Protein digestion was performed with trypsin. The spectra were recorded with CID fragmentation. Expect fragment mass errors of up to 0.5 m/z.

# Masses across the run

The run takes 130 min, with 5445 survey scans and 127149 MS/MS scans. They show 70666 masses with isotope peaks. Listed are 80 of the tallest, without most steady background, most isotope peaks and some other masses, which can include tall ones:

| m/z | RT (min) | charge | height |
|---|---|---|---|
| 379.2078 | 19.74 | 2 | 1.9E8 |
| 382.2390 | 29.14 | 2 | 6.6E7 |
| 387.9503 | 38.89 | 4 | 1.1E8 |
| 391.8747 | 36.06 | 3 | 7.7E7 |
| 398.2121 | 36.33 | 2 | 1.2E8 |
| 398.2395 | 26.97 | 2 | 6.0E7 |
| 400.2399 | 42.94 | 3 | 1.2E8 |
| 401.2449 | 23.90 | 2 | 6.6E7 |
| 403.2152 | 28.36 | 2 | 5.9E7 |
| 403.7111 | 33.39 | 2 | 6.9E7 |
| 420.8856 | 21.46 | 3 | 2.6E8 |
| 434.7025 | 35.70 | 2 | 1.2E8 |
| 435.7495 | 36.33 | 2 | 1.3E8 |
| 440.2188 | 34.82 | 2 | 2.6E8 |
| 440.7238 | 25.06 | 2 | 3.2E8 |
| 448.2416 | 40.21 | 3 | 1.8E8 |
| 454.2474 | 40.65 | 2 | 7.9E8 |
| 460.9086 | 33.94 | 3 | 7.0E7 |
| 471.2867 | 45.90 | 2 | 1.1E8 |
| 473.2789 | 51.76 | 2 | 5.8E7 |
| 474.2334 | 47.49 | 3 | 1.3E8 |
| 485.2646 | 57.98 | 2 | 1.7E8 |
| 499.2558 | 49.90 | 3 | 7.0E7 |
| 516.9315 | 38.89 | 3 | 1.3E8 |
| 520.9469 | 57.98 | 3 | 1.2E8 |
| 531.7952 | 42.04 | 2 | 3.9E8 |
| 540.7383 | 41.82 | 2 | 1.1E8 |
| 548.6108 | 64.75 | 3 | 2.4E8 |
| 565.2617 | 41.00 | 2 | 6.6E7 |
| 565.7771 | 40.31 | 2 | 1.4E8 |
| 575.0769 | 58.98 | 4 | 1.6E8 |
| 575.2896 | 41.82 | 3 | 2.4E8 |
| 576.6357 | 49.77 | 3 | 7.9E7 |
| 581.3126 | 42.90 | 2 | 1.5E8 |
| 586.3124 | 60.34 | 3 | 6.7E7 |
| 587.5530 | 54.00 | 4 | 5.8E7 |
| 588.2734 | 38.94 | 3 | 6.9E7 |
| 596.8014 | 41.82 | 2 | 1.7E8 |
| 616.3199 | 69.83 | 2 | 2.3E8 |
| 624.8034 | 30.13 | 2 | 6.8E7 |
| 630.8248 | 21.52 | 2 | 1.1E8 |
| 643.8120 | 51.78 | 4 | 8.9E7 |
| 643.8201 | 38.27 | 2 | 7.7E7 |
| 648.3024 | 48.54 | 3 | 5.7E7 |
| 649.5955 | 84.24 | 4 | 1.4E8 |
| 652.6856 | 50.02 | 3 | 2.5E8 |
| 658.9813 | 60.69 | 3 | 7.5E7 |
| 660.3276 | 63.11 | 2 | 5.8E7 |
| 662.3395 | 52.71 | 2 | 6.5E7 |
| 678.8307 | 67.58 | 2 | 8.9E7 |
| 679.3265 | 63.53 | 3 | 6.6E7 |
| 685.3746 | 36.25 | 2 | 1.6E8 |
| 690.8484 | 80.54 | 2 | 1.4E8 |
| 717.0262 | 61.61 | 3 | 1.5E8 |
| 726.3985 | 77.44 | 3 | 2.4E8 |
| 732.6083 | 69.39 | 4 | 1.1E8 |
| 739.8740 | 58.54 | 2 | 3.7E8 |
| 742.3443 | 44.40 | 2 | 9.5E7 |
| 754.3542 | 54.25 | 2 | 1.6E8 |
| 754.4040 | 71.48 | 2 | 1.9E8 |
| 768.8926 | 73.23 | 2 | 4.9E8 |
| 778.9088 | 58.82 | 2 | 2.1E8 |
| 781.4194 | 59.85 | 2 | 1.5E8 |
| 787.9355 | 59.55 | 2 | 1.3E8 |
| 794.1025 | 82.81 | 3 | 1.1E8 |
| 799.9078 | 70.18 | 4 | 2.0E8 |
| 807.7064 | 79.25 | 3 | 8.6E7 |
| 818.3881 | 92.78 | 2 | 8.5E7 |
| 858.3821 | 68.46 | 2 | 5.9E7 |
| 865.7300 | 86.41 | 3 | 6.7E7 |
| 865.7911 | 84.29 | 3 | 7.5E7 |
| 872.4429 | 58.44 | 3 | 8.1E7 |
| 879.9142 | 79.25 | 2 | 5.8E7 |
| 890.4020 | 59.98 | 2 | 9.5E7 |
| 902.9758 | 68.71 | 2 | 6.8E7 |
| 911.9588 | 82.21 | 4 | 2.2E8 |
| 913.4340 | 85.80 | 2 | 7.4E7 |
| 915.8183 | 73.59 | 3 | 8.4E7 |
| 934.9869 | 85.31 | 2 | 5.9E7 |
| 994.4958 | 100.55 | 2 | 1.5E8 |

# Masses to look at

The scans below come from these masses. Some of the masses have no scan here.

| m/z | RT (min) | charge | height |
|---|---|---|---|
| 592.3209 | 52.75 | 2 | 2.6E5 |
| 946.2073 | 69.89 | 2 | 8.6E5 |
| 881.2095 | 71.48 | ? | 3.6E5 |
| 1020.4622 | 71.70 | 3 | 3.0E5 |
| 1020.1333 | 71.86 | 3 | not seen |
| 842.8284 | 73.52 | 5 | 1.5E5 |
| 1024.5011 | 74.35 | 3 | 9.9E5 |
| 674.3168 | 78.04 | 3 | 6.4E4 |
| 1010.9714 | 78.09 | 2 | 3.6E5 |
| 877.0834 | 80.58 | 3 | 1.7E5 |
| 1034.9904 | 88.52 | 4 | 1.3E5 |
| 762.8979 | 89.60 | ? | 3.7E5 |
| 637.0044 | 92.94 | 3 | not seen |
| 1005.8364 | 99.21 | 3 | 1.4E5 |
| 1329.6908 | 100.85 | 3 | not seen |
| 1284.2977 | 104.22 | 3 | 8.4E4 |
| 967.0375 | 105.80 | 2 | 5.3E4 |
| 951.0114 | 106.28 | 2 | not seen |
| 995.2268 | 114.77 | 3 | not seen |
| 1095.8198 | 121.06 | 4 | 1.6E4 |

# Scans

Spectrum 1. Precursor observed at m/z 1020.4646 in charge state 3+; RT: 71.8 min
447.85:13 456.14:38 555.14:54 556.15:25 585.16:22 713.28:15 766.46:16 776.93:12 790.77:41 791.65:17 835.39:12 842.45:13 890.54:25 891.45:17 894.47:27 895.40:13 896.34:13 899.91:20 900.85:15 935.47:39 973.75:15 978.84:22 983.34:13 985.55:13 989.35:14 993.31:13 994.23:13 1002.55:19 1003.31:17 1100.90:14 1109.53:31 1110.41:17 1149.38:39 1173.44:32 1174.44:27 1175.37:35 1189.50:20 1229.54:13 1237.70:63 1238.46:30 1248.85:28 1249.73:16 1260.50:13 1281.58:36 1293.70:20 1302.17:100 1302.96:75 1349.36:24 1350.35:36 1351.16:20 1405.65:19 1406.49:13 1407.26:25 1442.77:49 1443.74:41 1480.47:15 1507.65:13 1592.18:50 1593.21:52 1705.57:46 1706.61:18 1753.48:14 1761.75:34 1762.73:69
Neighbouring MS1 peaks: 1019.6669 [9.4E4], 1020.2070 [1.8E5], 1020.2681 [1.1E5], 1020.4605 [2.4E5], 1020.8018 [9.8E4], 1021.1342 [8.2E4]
Fragment annotation:
* 456.14 = y4
* 585.16 = y5 +E
* 713.28 = y6 +Q
* 1189.50 = y10
* 1260.50 = y11 +A
* 973.75 = y18++
* 835.39 = b16++
* 899.91 = b17++ +E
* 935.47 = b18++ +A
* 978.84 = b19++ +S
* 1109.53 = b21++ +NF
* 1173.44 = b22++ +Q
* 1237.70 = b23++ +Q
* 1302.17 = b24++ +E
* 1350.35 = b25++ +P
* 1407.26 = b26++ +I
* 1442.77 = b27++ +A
* 842.45 = y16-H2O++
Assignment: DHGEVGMEEEPFALGAEASNFQQEPIAR at M+1 (very likely)

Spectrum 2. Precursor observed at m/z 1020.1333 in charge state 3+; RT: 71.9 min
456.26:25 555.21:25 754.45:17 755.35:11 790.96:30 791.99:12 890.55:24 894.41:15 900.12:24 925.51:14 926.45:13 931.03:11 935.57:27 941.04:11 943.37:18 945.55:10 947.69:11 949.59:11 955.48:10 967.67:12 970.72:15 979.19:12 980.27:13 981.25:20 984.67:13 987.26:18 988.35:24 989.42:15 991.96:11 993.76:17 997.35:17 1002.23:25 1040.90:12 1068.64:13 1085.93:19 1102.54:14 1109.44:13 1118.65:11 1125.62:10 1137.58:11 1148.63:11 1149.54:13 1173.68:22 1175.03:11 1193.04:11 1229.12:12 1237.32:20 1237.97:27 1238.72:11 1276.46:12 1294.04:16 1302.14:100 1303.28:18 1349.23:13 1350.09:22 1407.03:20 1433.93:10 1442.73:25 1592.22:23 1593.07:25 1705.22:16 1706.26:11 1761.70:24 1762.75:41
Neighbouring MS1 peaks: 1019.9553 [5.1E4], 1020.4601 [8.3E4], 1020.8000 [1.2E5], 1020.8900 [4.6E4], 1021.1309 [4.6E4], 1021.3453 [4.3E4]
Fragment annotation:
* 456.26 = y4
* 988.35 = y8
* 900.12 = b17++
* 935.57 = b18++ +A
* 979.19 = b19++ +S
* 1109.44 = b21++ +NF
* 1173.68 = b22++ +Q
* 1237.97 = b23++ +Q
* 1302.14 = b24++ +E
* 1407.03 = b26++ +PI
* 790.96 = b15-H2O++
* 1102.54 = y9 or y20++
* 1442.73 = b27++ or y13-H2O
* 989.42 = y8 M+1
Assignment: DHGEVGMEEEPFALGAEASNFQQEPIAR (very likely)

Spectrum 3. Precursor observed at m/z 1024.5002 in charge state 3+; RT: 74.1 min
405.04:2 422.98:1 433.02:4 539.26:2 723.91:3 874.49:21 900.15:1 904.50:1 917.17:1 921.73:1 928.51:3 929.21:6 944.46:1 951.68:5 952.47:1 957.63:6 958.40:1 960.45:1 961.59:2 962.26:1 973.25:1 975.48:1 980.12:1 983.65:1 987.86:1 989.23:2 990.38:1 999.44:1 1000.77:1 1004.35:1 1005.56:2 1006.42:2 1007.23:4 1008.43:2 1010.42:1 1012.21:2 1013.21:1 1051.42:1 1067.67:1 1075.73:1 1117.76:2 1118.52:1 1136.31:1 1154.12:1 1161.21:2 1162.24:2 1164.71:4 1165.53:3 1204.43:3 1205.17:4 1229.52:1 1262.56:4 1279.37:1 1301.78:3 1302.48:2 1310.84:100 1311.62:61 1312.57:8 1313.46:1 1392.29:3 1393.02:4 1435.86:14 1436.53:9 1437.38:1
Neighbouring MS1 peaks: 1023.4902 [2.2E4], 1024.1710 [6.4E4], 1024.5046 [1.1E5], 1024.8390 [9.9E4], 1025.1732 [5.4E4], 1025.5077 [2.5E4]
Fragment annotation:
* 1117.76 = y20++
* 1161.21 = y21++ +S
* 1310.84 = y24++ +PDS
* 874.49 = y24+++
* 1392.29 = y25++ +Y
* 1435.86 = y26++ +S
* 957.63 = y26+++
* 1301.78 = y24-H2O++
Assignment: AESYPDSSTLVIDVAERDDSGVYNINLK at M+1 (very likely)

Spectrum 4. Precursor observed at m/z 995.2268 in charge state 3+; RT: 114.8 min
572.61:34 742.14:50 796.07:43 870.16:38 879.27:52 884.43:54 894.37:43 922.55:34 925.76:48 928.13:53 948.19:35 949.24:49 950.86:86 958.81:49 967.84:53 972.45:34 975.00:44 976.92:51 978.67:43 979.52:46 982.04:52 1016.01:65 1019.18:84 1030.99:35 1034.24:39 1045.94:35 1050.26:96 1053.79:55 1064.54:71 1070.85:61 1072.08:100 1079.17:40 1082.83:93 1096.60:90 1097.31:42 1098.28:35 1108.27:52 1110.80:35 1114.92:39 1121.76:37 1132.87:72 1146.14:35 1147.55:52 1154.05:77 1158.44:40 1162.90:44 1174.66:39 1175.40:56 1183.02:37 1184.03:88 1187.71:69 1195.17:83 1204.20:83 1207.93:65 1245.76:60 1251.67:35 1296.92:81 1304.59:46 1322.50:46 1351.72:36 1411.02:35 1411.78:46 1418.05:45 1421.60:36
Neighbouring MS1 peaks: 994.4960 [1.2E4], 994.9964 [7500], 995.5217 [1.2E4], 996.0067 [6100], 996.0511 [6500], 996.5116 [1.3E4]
Fragment annotation: -
Assignment: unidentified

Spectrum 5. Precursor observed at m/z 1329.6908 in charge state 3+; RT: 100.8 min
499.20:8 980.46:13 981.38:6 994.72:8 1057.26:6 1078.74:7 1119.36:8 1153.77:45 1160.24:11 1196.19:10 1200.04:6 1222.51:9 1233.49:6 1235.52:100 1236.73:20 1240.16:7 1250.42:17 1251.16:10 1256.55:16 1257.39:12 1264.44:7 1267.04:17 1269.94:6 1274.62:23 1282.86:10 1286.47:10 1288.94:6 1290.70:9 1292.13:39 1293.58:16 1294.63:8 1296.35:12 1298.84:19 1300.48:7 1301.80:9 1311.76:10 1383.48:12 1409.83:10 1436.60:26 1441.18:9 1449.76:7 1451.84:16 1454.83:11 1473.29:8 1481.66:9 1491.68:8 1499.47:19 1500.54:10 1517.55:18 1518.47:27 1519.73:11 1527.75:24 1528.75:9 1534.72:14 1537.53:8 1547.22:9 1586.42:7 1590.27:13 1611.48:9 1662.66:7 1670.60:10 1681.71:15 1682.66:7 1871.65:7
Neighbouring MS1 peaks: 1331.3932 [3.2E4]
Fragment annotation:
* 499.20 = y5
* 980.46 = y10
* 1534.72 = y15
* 1153.77 = y22++
* 1235.52 = y23++ +Y
* 1292.13 = y24++ +I
* 1527.75 = y29++
* 1517.55 = b15
* 1119.36 = b21++
* 981.38 = y10 M+1
Assignment: SWQTAASTVSASNLIYPIFVTDVPDDVQPIASLPGVAR at M+1 (toss-up)

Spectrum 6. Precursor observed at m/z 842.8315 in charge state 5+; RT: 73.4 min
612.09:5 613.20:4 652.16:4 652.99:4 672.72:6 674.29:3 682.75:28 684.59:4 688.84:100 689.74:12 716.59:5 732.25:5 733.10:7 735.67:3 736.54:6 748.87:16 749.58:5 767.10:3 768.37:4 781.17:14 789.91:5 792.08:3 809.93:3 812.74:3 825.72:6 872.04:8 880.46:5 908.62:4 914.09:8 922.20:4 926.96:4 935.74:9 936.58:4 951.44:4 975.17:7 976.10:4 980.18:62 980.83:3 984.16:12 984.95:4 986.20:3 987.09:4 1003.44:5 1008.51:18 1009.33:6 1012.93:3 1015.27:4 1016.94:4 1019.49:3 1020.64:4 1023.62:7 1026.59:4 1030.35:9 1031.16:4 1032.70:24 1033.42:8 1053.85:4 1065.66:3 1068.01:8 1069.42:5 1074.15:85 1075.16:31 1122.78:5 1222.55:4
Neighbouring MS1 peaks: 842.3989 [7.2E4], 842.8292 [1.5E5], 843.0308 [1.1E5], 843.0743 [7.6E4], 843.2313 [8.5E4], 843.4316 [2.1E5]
Fragment annotation:
* 935.74 = y18++
* 984.16 = y19++ +P
* 1032.70 = y20++ +P
* 688.84 = y20+++
* 1008.51 = b18++
* 748.87 = b20+++ +MP
* 781.17 = b21+++ +P
* 1074.15 = b19++ or b30+++
Assignment: YMIDMFVHGDLKPGQSPVMPPPSLTPSKPALSTTALEEK (toss-up)

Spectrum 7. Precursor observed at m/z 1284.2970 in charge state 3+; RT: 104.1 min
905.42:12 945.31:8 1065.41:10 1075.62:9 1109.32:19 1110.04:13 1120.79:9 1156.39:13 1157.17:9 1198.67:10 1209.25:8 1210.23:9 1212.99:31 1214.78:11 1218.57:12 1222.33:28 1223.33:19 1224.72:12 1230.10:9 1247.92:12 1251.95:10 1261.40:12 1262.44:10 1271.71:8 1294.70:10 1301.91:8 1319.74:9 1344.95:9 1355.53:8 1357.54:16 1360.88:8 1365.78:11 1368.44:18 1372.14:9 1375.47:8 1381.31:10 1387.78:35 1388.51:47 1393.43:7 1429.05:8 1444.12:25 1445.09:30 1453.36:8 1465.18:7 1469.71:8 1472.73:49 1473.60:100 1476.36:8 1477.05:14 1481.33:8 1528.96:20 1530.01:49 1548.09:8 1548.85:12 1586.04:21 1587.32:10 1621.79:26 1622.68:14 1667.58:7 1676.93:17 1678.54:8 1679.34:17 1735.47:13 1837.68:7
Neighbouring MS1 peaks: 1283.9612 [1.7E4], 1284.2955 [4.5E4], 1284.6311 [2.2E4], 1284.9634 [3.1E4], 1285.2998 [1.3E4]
Fragment annotation:
* 1109.32 = y8
* 1222.33 = y9 +L
* 1388.51 = y22++
* 1445.09 = y23++ +I
* 1473.60 = y24++ +G
* 1530.01 = y25++ +L
* 1678.54 = y28++ +LAL
* 1735.47 = y29++ +L
* 905.42 = b9
* 1075.62 = b11 +GI
* 1261.40 = b12 +W
* 945.31 = b10-NH3
* 1223.33 = y9 M+1
* 1262.44 = b12 M+1
Assignment: NAPVLLALLGIWYINCYGCETHALLPYDQYMHR (very likely)

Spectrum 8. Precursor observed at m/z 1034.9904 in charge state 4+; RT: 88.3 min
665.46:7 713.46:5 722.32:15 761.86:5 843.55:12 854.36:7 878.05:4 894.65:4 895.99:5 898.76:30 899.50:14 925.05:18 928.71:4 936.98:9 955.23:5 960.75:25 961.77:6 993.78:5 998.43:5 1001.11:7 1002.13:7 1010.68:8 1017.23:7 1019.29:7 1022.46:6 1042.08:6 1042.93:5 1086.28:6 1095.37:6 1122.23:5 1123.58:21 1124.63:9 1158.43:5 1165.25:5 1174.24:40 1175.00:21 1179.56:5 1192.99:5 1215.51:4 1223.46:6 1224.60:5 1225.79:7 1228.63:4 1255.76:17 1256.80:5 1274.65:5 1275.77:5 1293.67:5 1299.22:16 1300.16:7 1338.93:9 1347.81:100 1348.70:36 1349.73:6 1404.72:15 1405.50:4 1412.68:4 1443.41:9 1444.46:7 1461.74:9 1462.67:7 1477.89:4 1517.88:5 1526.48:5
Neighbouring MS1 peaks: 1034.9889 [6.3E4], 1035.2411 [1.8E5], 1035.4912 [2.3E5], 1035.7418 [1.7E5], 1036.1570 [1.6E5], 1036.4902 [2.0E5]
Fragment annotation:
* 1228.63 = y11
* 843.55 = y14++ +YMY
* 925.05 = y15++ +Y
* 960.75 = y16++ +A
* 1042.08 = y17++ +Y
* 1123.58 = y18++ +Y
* 1174.24 = y19++ +T
* 1255.76 = y20++ +Y
* 1347.81 = y22++ +PS
* 898.76 = y22+++
* 1404.72 = y23++ +N
* 936.98 = y23+++
* 1461.74 = y24++ +N
* 1526.48 = y25++ +E
* 854.36 = b7
* 1215.51 = b10 +TME
* 1443.41 = b12 +NN
* 722.32 = b12++
* 1338.93 = y22-H2O++
* 1299.22 = y21++ or b21-H2O++
* 1444.46 = b12 M+1
Assignment: SPKPEEWTMENNPSYTYYAYYMYANITVLNSLRK (near certain)

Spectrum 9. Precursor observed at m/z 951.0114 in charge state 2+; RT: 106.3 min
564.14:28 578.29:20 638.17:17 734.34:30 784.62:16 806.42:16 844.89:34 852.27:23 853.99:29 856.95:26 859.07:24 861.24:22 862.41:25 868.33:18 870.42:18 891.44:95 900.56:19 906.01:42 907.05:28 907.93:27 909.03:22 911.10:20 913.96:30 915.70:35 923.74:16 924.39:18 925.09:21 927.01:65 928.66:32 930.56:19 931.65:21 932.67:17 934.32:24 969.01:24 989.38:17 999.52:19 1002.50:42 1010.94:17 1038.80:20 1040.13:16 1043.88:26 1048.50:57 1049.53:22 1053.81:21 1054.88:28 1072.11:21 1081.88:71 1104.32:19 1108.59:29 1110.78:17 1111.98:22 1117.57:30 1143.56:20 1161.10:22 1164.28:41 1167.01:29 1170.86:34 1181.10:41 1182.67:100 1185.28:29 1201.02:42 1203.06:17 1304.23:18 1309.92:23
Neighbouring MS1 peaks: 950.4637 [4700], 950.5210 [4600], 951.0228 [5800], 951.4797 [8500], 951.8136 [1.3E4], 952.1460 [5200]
Fragment annotation: -
Assignment: no reliable match

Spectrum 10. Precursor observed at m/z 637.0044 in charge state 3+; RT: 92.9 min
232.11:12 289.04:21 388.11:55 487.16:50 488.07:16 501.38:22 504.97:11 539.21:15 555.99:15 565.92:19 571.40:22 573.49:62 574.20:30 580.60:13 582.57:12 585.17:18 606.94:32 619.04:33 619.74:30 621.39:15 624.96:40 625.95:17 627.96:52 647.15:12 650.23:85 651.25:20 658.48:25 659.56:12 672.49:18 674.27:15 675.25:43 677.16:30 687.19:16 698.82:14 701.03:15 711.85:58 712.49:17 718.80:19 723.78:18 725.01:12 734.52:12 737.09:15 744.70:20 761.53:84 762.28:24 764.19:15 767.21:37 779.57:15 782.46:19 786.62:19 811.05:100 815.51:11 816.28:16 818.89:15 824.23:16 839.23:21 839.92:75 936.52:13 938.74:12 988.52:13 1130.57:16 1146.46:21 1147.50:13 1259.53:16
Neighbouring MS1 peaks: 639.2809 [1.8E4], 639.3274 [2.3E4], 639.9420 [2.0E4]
Fragment annotation:
* 232.11 = y2 +GR
* 289.04 = y3 +G
* 388.11 = y4 +V
* 487.16 = y5 +V
* 650.23 = y6 +Y
* 744.70 = y15++
* 818.89 = y16++ +F
* 1146.46 = b11
* 573.49 = b11++
* 1259.53 = b12 +I
* 711.85 = b13++ +Y
* 761.53 = b14++ +V
* 811.05 = b15++ +V
* 839.92 = b16++ +G
* 621.39 = b12-H2O++
* 488.07 = y5 M+1
* 651.25 = y6 M+1
* 1147.50 = b11 M+1
Assignment: C[Carbamidomethyl]LFGLGEALNAIYVVGGR (near certain)

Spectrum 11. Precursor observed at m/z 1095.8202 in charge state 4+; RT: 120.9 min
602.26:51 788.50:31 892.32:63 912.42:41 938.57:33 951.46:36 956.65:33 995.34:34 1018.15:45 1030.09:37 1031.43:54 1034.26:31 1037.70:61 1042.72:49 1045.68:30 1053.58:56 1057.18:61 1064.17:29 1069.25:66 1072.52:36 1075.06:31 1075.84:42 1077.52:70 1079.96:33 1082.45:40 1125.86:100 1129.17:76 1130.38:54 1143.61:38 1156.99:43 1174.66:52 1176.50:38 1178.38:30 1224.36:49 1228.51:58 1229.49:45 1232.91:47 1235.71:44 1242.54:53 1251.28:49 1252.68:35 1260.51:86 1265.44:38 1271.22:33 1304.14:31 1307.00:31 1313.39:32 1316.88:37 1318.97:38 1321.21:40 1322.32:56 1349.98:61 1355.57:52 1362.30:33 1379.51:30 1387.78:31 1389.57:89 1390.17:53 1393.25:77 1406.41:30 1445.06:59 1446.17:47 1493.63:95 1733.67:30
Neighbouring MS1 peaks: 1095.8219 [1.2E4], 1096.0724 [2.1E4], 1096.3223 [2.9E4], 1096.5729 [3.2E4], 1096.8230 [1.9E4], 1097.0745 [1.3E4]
Fragment annotation:
* 602.26 = y6
* 788.50 = y7 +W
* 1031.43 = y9 +DQ
* 1178.38 = y10 +F
* 1265.44 = y11 +S
* 1379.51 = y12 +N
* 1232.91 = y32+++
* 1389.57 = y36+++
* 956.65 = b17++
* 1030.09 = b18++ +F
* 1079.96 = b19++ +V
* 1143.61 = b20++ +Q
* 1445.06 = b25++
* 1355.57 = y23++ or b35+++
* 1406.41 = b37-H2O+++ or b37-NH3+++
Assignment: LTPFILGALIAMYEHKIFVQGIMWDINSFDQWGVELGK (very likely)

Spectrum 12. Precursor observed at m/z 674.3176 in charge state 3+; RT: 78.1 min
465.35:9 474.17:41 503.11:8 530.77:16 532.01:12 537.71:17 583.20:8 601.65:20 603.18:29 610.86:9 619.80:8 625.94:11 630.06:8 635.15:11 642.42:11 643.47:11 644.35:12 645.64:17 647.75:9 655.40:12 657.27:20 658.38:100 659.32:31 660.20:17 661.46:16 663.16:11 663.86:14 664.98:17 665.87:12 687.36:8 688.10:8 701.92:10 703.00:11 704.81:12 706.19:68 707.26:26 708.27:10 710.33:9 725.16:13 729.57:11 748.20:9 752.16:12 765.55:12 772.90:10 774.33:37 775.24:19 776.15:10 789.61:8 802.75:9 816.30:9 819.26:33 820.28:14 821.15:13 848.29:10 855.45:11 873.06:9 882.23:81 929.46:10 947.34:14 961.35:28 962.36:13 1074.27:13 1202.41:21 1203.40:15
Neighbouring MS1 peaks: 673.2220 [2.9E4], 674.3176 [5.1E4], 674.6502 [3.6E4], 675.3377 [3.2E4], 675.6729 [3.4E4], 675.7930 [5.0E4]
Fragment annotation:
* 474.17 = y4
* 603.18 = y5 +E
* 706.19 = y6 +C
* 819.26 = y7 +I
* 947.34 = y8 +Q
* 530.77 = y9++ +L
* 961.35 = b9
* 537.71 = b10++ +L
* 1202.41 = b11 +Q
* 601.65 = b11++
* 658.38 = b12++ +I
* 774.33 = b14++ +CE
* 707.26 = y6 M+1
* 820.28 = y7 M+1
* 962.36 = b9 M+1
* 1203.40 = b11 M+1
Assignment: IGGSEEMAWLQICEPTEK (near certain)

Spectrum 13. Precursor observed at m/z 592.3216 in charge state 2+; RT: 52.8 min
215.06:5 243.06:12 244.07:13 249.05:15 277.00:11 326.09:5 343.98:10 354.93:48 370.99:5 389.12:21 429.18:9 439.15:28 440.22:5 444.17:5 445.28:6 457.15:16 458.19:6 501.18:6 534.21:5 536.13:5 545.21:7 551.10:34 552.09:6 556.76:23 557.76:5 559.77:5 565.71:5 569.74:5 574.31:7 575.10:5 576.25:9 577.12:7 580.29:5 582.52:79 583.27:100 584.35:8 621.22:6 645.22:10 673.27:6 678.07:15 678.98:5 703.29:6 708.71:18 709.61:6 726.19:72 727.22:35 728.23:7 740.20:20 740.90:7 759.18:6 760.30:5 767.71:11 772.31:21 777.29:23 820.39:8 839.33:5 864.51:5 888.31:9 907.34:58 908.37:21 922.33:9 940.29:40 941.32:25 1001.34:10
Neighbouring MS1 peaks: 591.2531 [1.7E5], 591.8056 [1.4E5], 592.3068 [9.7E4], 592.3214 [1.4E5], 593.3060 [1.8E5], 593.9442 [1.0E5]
Fragment annotation:
* 244.07 = y2 +PK
* 444.17 = y4 +SL
* 545.21 = y5 +T
* 673.27 = y6 +Q
* 820.39 = y7 +F
* 907.34 = y8 +S
* 277.00 = b2 +LY
* 740.20 = b6
* 940.29 = b8 +SL
* 621.22 = b5-H2O
* 922.33 = b8-H2O
* 249.05 = a2
* 583.27 = prec-H2O++
* 908.37 = y8 M+1
* 941.32 = b8 M+1
Assignment: LYSFQTSLPK (near certain)

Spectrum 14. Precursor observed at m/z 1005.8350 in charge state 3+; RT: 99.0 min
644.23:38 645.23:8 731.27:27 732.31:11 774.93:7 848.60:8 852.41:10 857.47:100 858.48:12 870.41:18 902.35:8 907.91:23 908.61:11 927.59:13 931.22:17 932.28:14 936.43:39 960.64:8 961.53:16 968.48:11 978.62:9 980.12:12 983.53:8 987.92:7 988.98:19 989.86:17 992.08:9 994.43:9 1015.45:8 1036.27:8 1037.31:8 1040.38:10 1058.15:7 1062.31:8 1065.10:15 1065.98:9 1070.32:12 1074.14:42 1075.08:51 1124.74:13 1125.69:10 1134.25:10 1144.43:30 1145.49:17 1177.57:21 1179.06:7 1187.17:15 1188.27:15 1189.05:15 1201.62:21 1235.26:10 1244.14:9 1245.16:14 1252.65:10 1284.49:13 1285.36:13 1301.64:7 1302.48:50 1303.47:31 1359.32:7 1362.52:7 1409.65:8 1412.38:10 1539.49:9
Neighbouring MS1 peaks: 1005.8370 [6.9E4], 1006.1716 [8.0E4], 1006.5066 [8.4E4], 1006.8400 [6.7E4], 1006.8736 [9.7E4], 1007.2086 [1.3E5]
Fragment annotation:
* 644.23 = y6
* 731.27 = y7 +S
* 931.22 = y9 +SL
* 857.47 = y17++
* 907.91 = y18++ +T
* 936.43 = y19++ +G
* 902.35 = b9
* 1015.45 = b10 +L
* 1144.43 = b11 +E
* 1302.48 = b13 +GT
* 1284.49 = b13-H2O
* 1177.57 = b24-H2O++
* 1362.52 = b28-H2O++
* 645.23 = y6 M+1
* 732.31 = y7 M+1
* 1145.49 = b11 M+1
* 1285.36 = b13-H2O M+1
Assignment: MGVEAVMALLEGTPDTPACVVSLSGNQAVR (very likely)

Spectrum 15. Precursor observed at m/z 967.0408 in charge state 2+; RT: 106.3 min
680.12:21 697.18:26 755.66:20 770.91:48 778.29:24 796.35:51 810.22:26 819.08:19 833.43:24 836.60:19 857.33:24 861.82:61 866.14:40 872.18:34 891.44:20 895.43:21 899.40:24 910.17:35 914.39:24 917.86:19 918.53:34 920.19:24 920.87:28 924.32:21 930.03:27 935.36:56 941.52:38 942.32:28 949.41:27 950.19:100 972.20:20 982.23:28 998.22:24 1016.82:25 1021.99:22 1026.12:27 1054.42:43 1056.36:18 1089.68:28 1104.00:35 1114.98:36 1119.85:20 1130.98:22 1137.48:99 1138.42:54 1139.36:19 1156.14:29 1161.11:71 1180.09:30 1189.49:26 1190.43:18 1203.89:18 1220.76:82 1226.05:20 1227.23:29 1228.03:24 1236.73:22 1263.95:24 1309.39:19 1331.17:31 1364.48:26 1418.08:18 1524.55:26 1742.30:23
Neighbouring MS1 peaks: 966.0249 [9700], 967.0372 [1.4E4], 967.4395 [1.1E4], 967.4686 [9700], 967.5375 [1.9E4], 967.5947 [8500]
Fragment annotation:
* 949.41 = y9
* 1137.48 = y11 +GM
* 1236.73 = y12 +V
* 1364.48 = y14 +GA
* 697.18 = b8
* 796.35 = b9 +V
* 1138.42 = y11 M+1
Assignment: ITVVGVGAVGMACAISILMK (toss-up)

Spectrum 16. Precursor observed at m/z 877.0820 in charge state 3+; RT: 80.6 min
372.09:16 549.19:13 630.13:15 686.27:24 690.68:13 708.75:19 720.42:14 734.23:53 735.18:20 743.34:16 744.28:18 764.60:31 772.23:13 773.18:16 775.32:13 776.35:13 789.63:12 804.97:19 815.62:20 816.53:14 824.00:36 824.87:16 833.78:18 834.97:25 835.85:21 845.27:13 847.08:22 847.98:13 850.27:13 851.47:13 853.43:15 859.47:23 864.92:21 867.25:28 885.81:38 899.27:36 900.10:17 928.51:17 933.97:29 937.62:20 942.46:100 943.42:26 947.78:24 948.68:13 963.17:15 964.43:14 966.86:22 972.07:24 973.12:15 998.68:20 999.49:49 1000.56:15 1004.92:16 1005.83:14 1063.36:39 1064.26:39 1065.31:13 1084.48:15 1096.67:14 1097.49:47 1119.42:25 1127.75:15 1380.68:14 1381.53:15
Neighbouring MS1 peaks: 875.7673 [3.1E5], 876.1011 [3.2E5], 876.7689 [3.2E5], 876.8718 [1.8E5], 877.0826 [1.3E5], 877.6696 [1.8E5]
Fragment annotation: -
Assignment: not identified

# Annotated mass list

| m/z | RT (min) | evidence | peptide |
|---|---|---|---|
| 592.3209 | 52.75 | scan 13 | LYSFQTSLPK |
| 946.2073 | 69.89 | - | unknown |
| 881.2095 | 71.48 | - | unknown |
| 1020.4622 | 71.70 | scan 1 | DHGEVGMEEEPFALGAEASNFQQEPIAR at M+1 |
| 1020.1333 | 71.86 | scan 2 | DHGEVGMEEEPFALGAEASNFQQEPIAR |
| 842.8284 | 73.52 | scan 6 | YMIDMFVHGDLKPGQSPVMPPPSLTPSKPALSTTALEEK (uncertain) |
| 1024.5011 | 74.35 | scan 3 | AESYPDSSTLVIDVAERDDSGVYNINLK at M+1 |
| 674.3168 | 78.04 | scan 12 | IGGSEEMAWLQICEPTEK |
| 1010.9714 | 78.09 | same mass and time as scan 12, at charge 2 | IGGSEEMAWLQICEPTEK |
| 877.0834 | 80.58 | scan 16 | unknown |
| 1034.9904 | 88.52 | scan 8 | SPKPEEWTMENNPSYTYYAYYMYANITVLNSLRK |
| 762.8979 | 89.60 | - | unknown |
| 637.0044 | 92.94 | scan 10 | C[Carbamidomethyl]LFGLGEALNAIYVVGGR |
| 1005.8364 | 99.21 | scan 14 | MGVEAVMALLEGTPDTPACVVSLSGNQAVR |
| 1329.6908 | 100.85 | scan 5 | SWQTAASTVSASNLIYPIFVTDVPDDVQPIASLPGVAR at M+1 (uncertain) |
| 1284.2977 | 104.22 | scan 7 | NAPVLLALLGIWYINCYGCETHALLPYDQYMHR |
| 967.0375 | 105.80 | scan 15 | ITVVGVGAVGMACAISILMK (only a guess) |
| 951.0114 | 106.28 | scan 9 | unknown |
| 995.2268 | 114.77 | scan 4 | unknown |
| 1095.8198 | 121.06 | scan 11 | LTPFILGALIAMYEHKIFVQGIMWDINSFDQWGVELGK |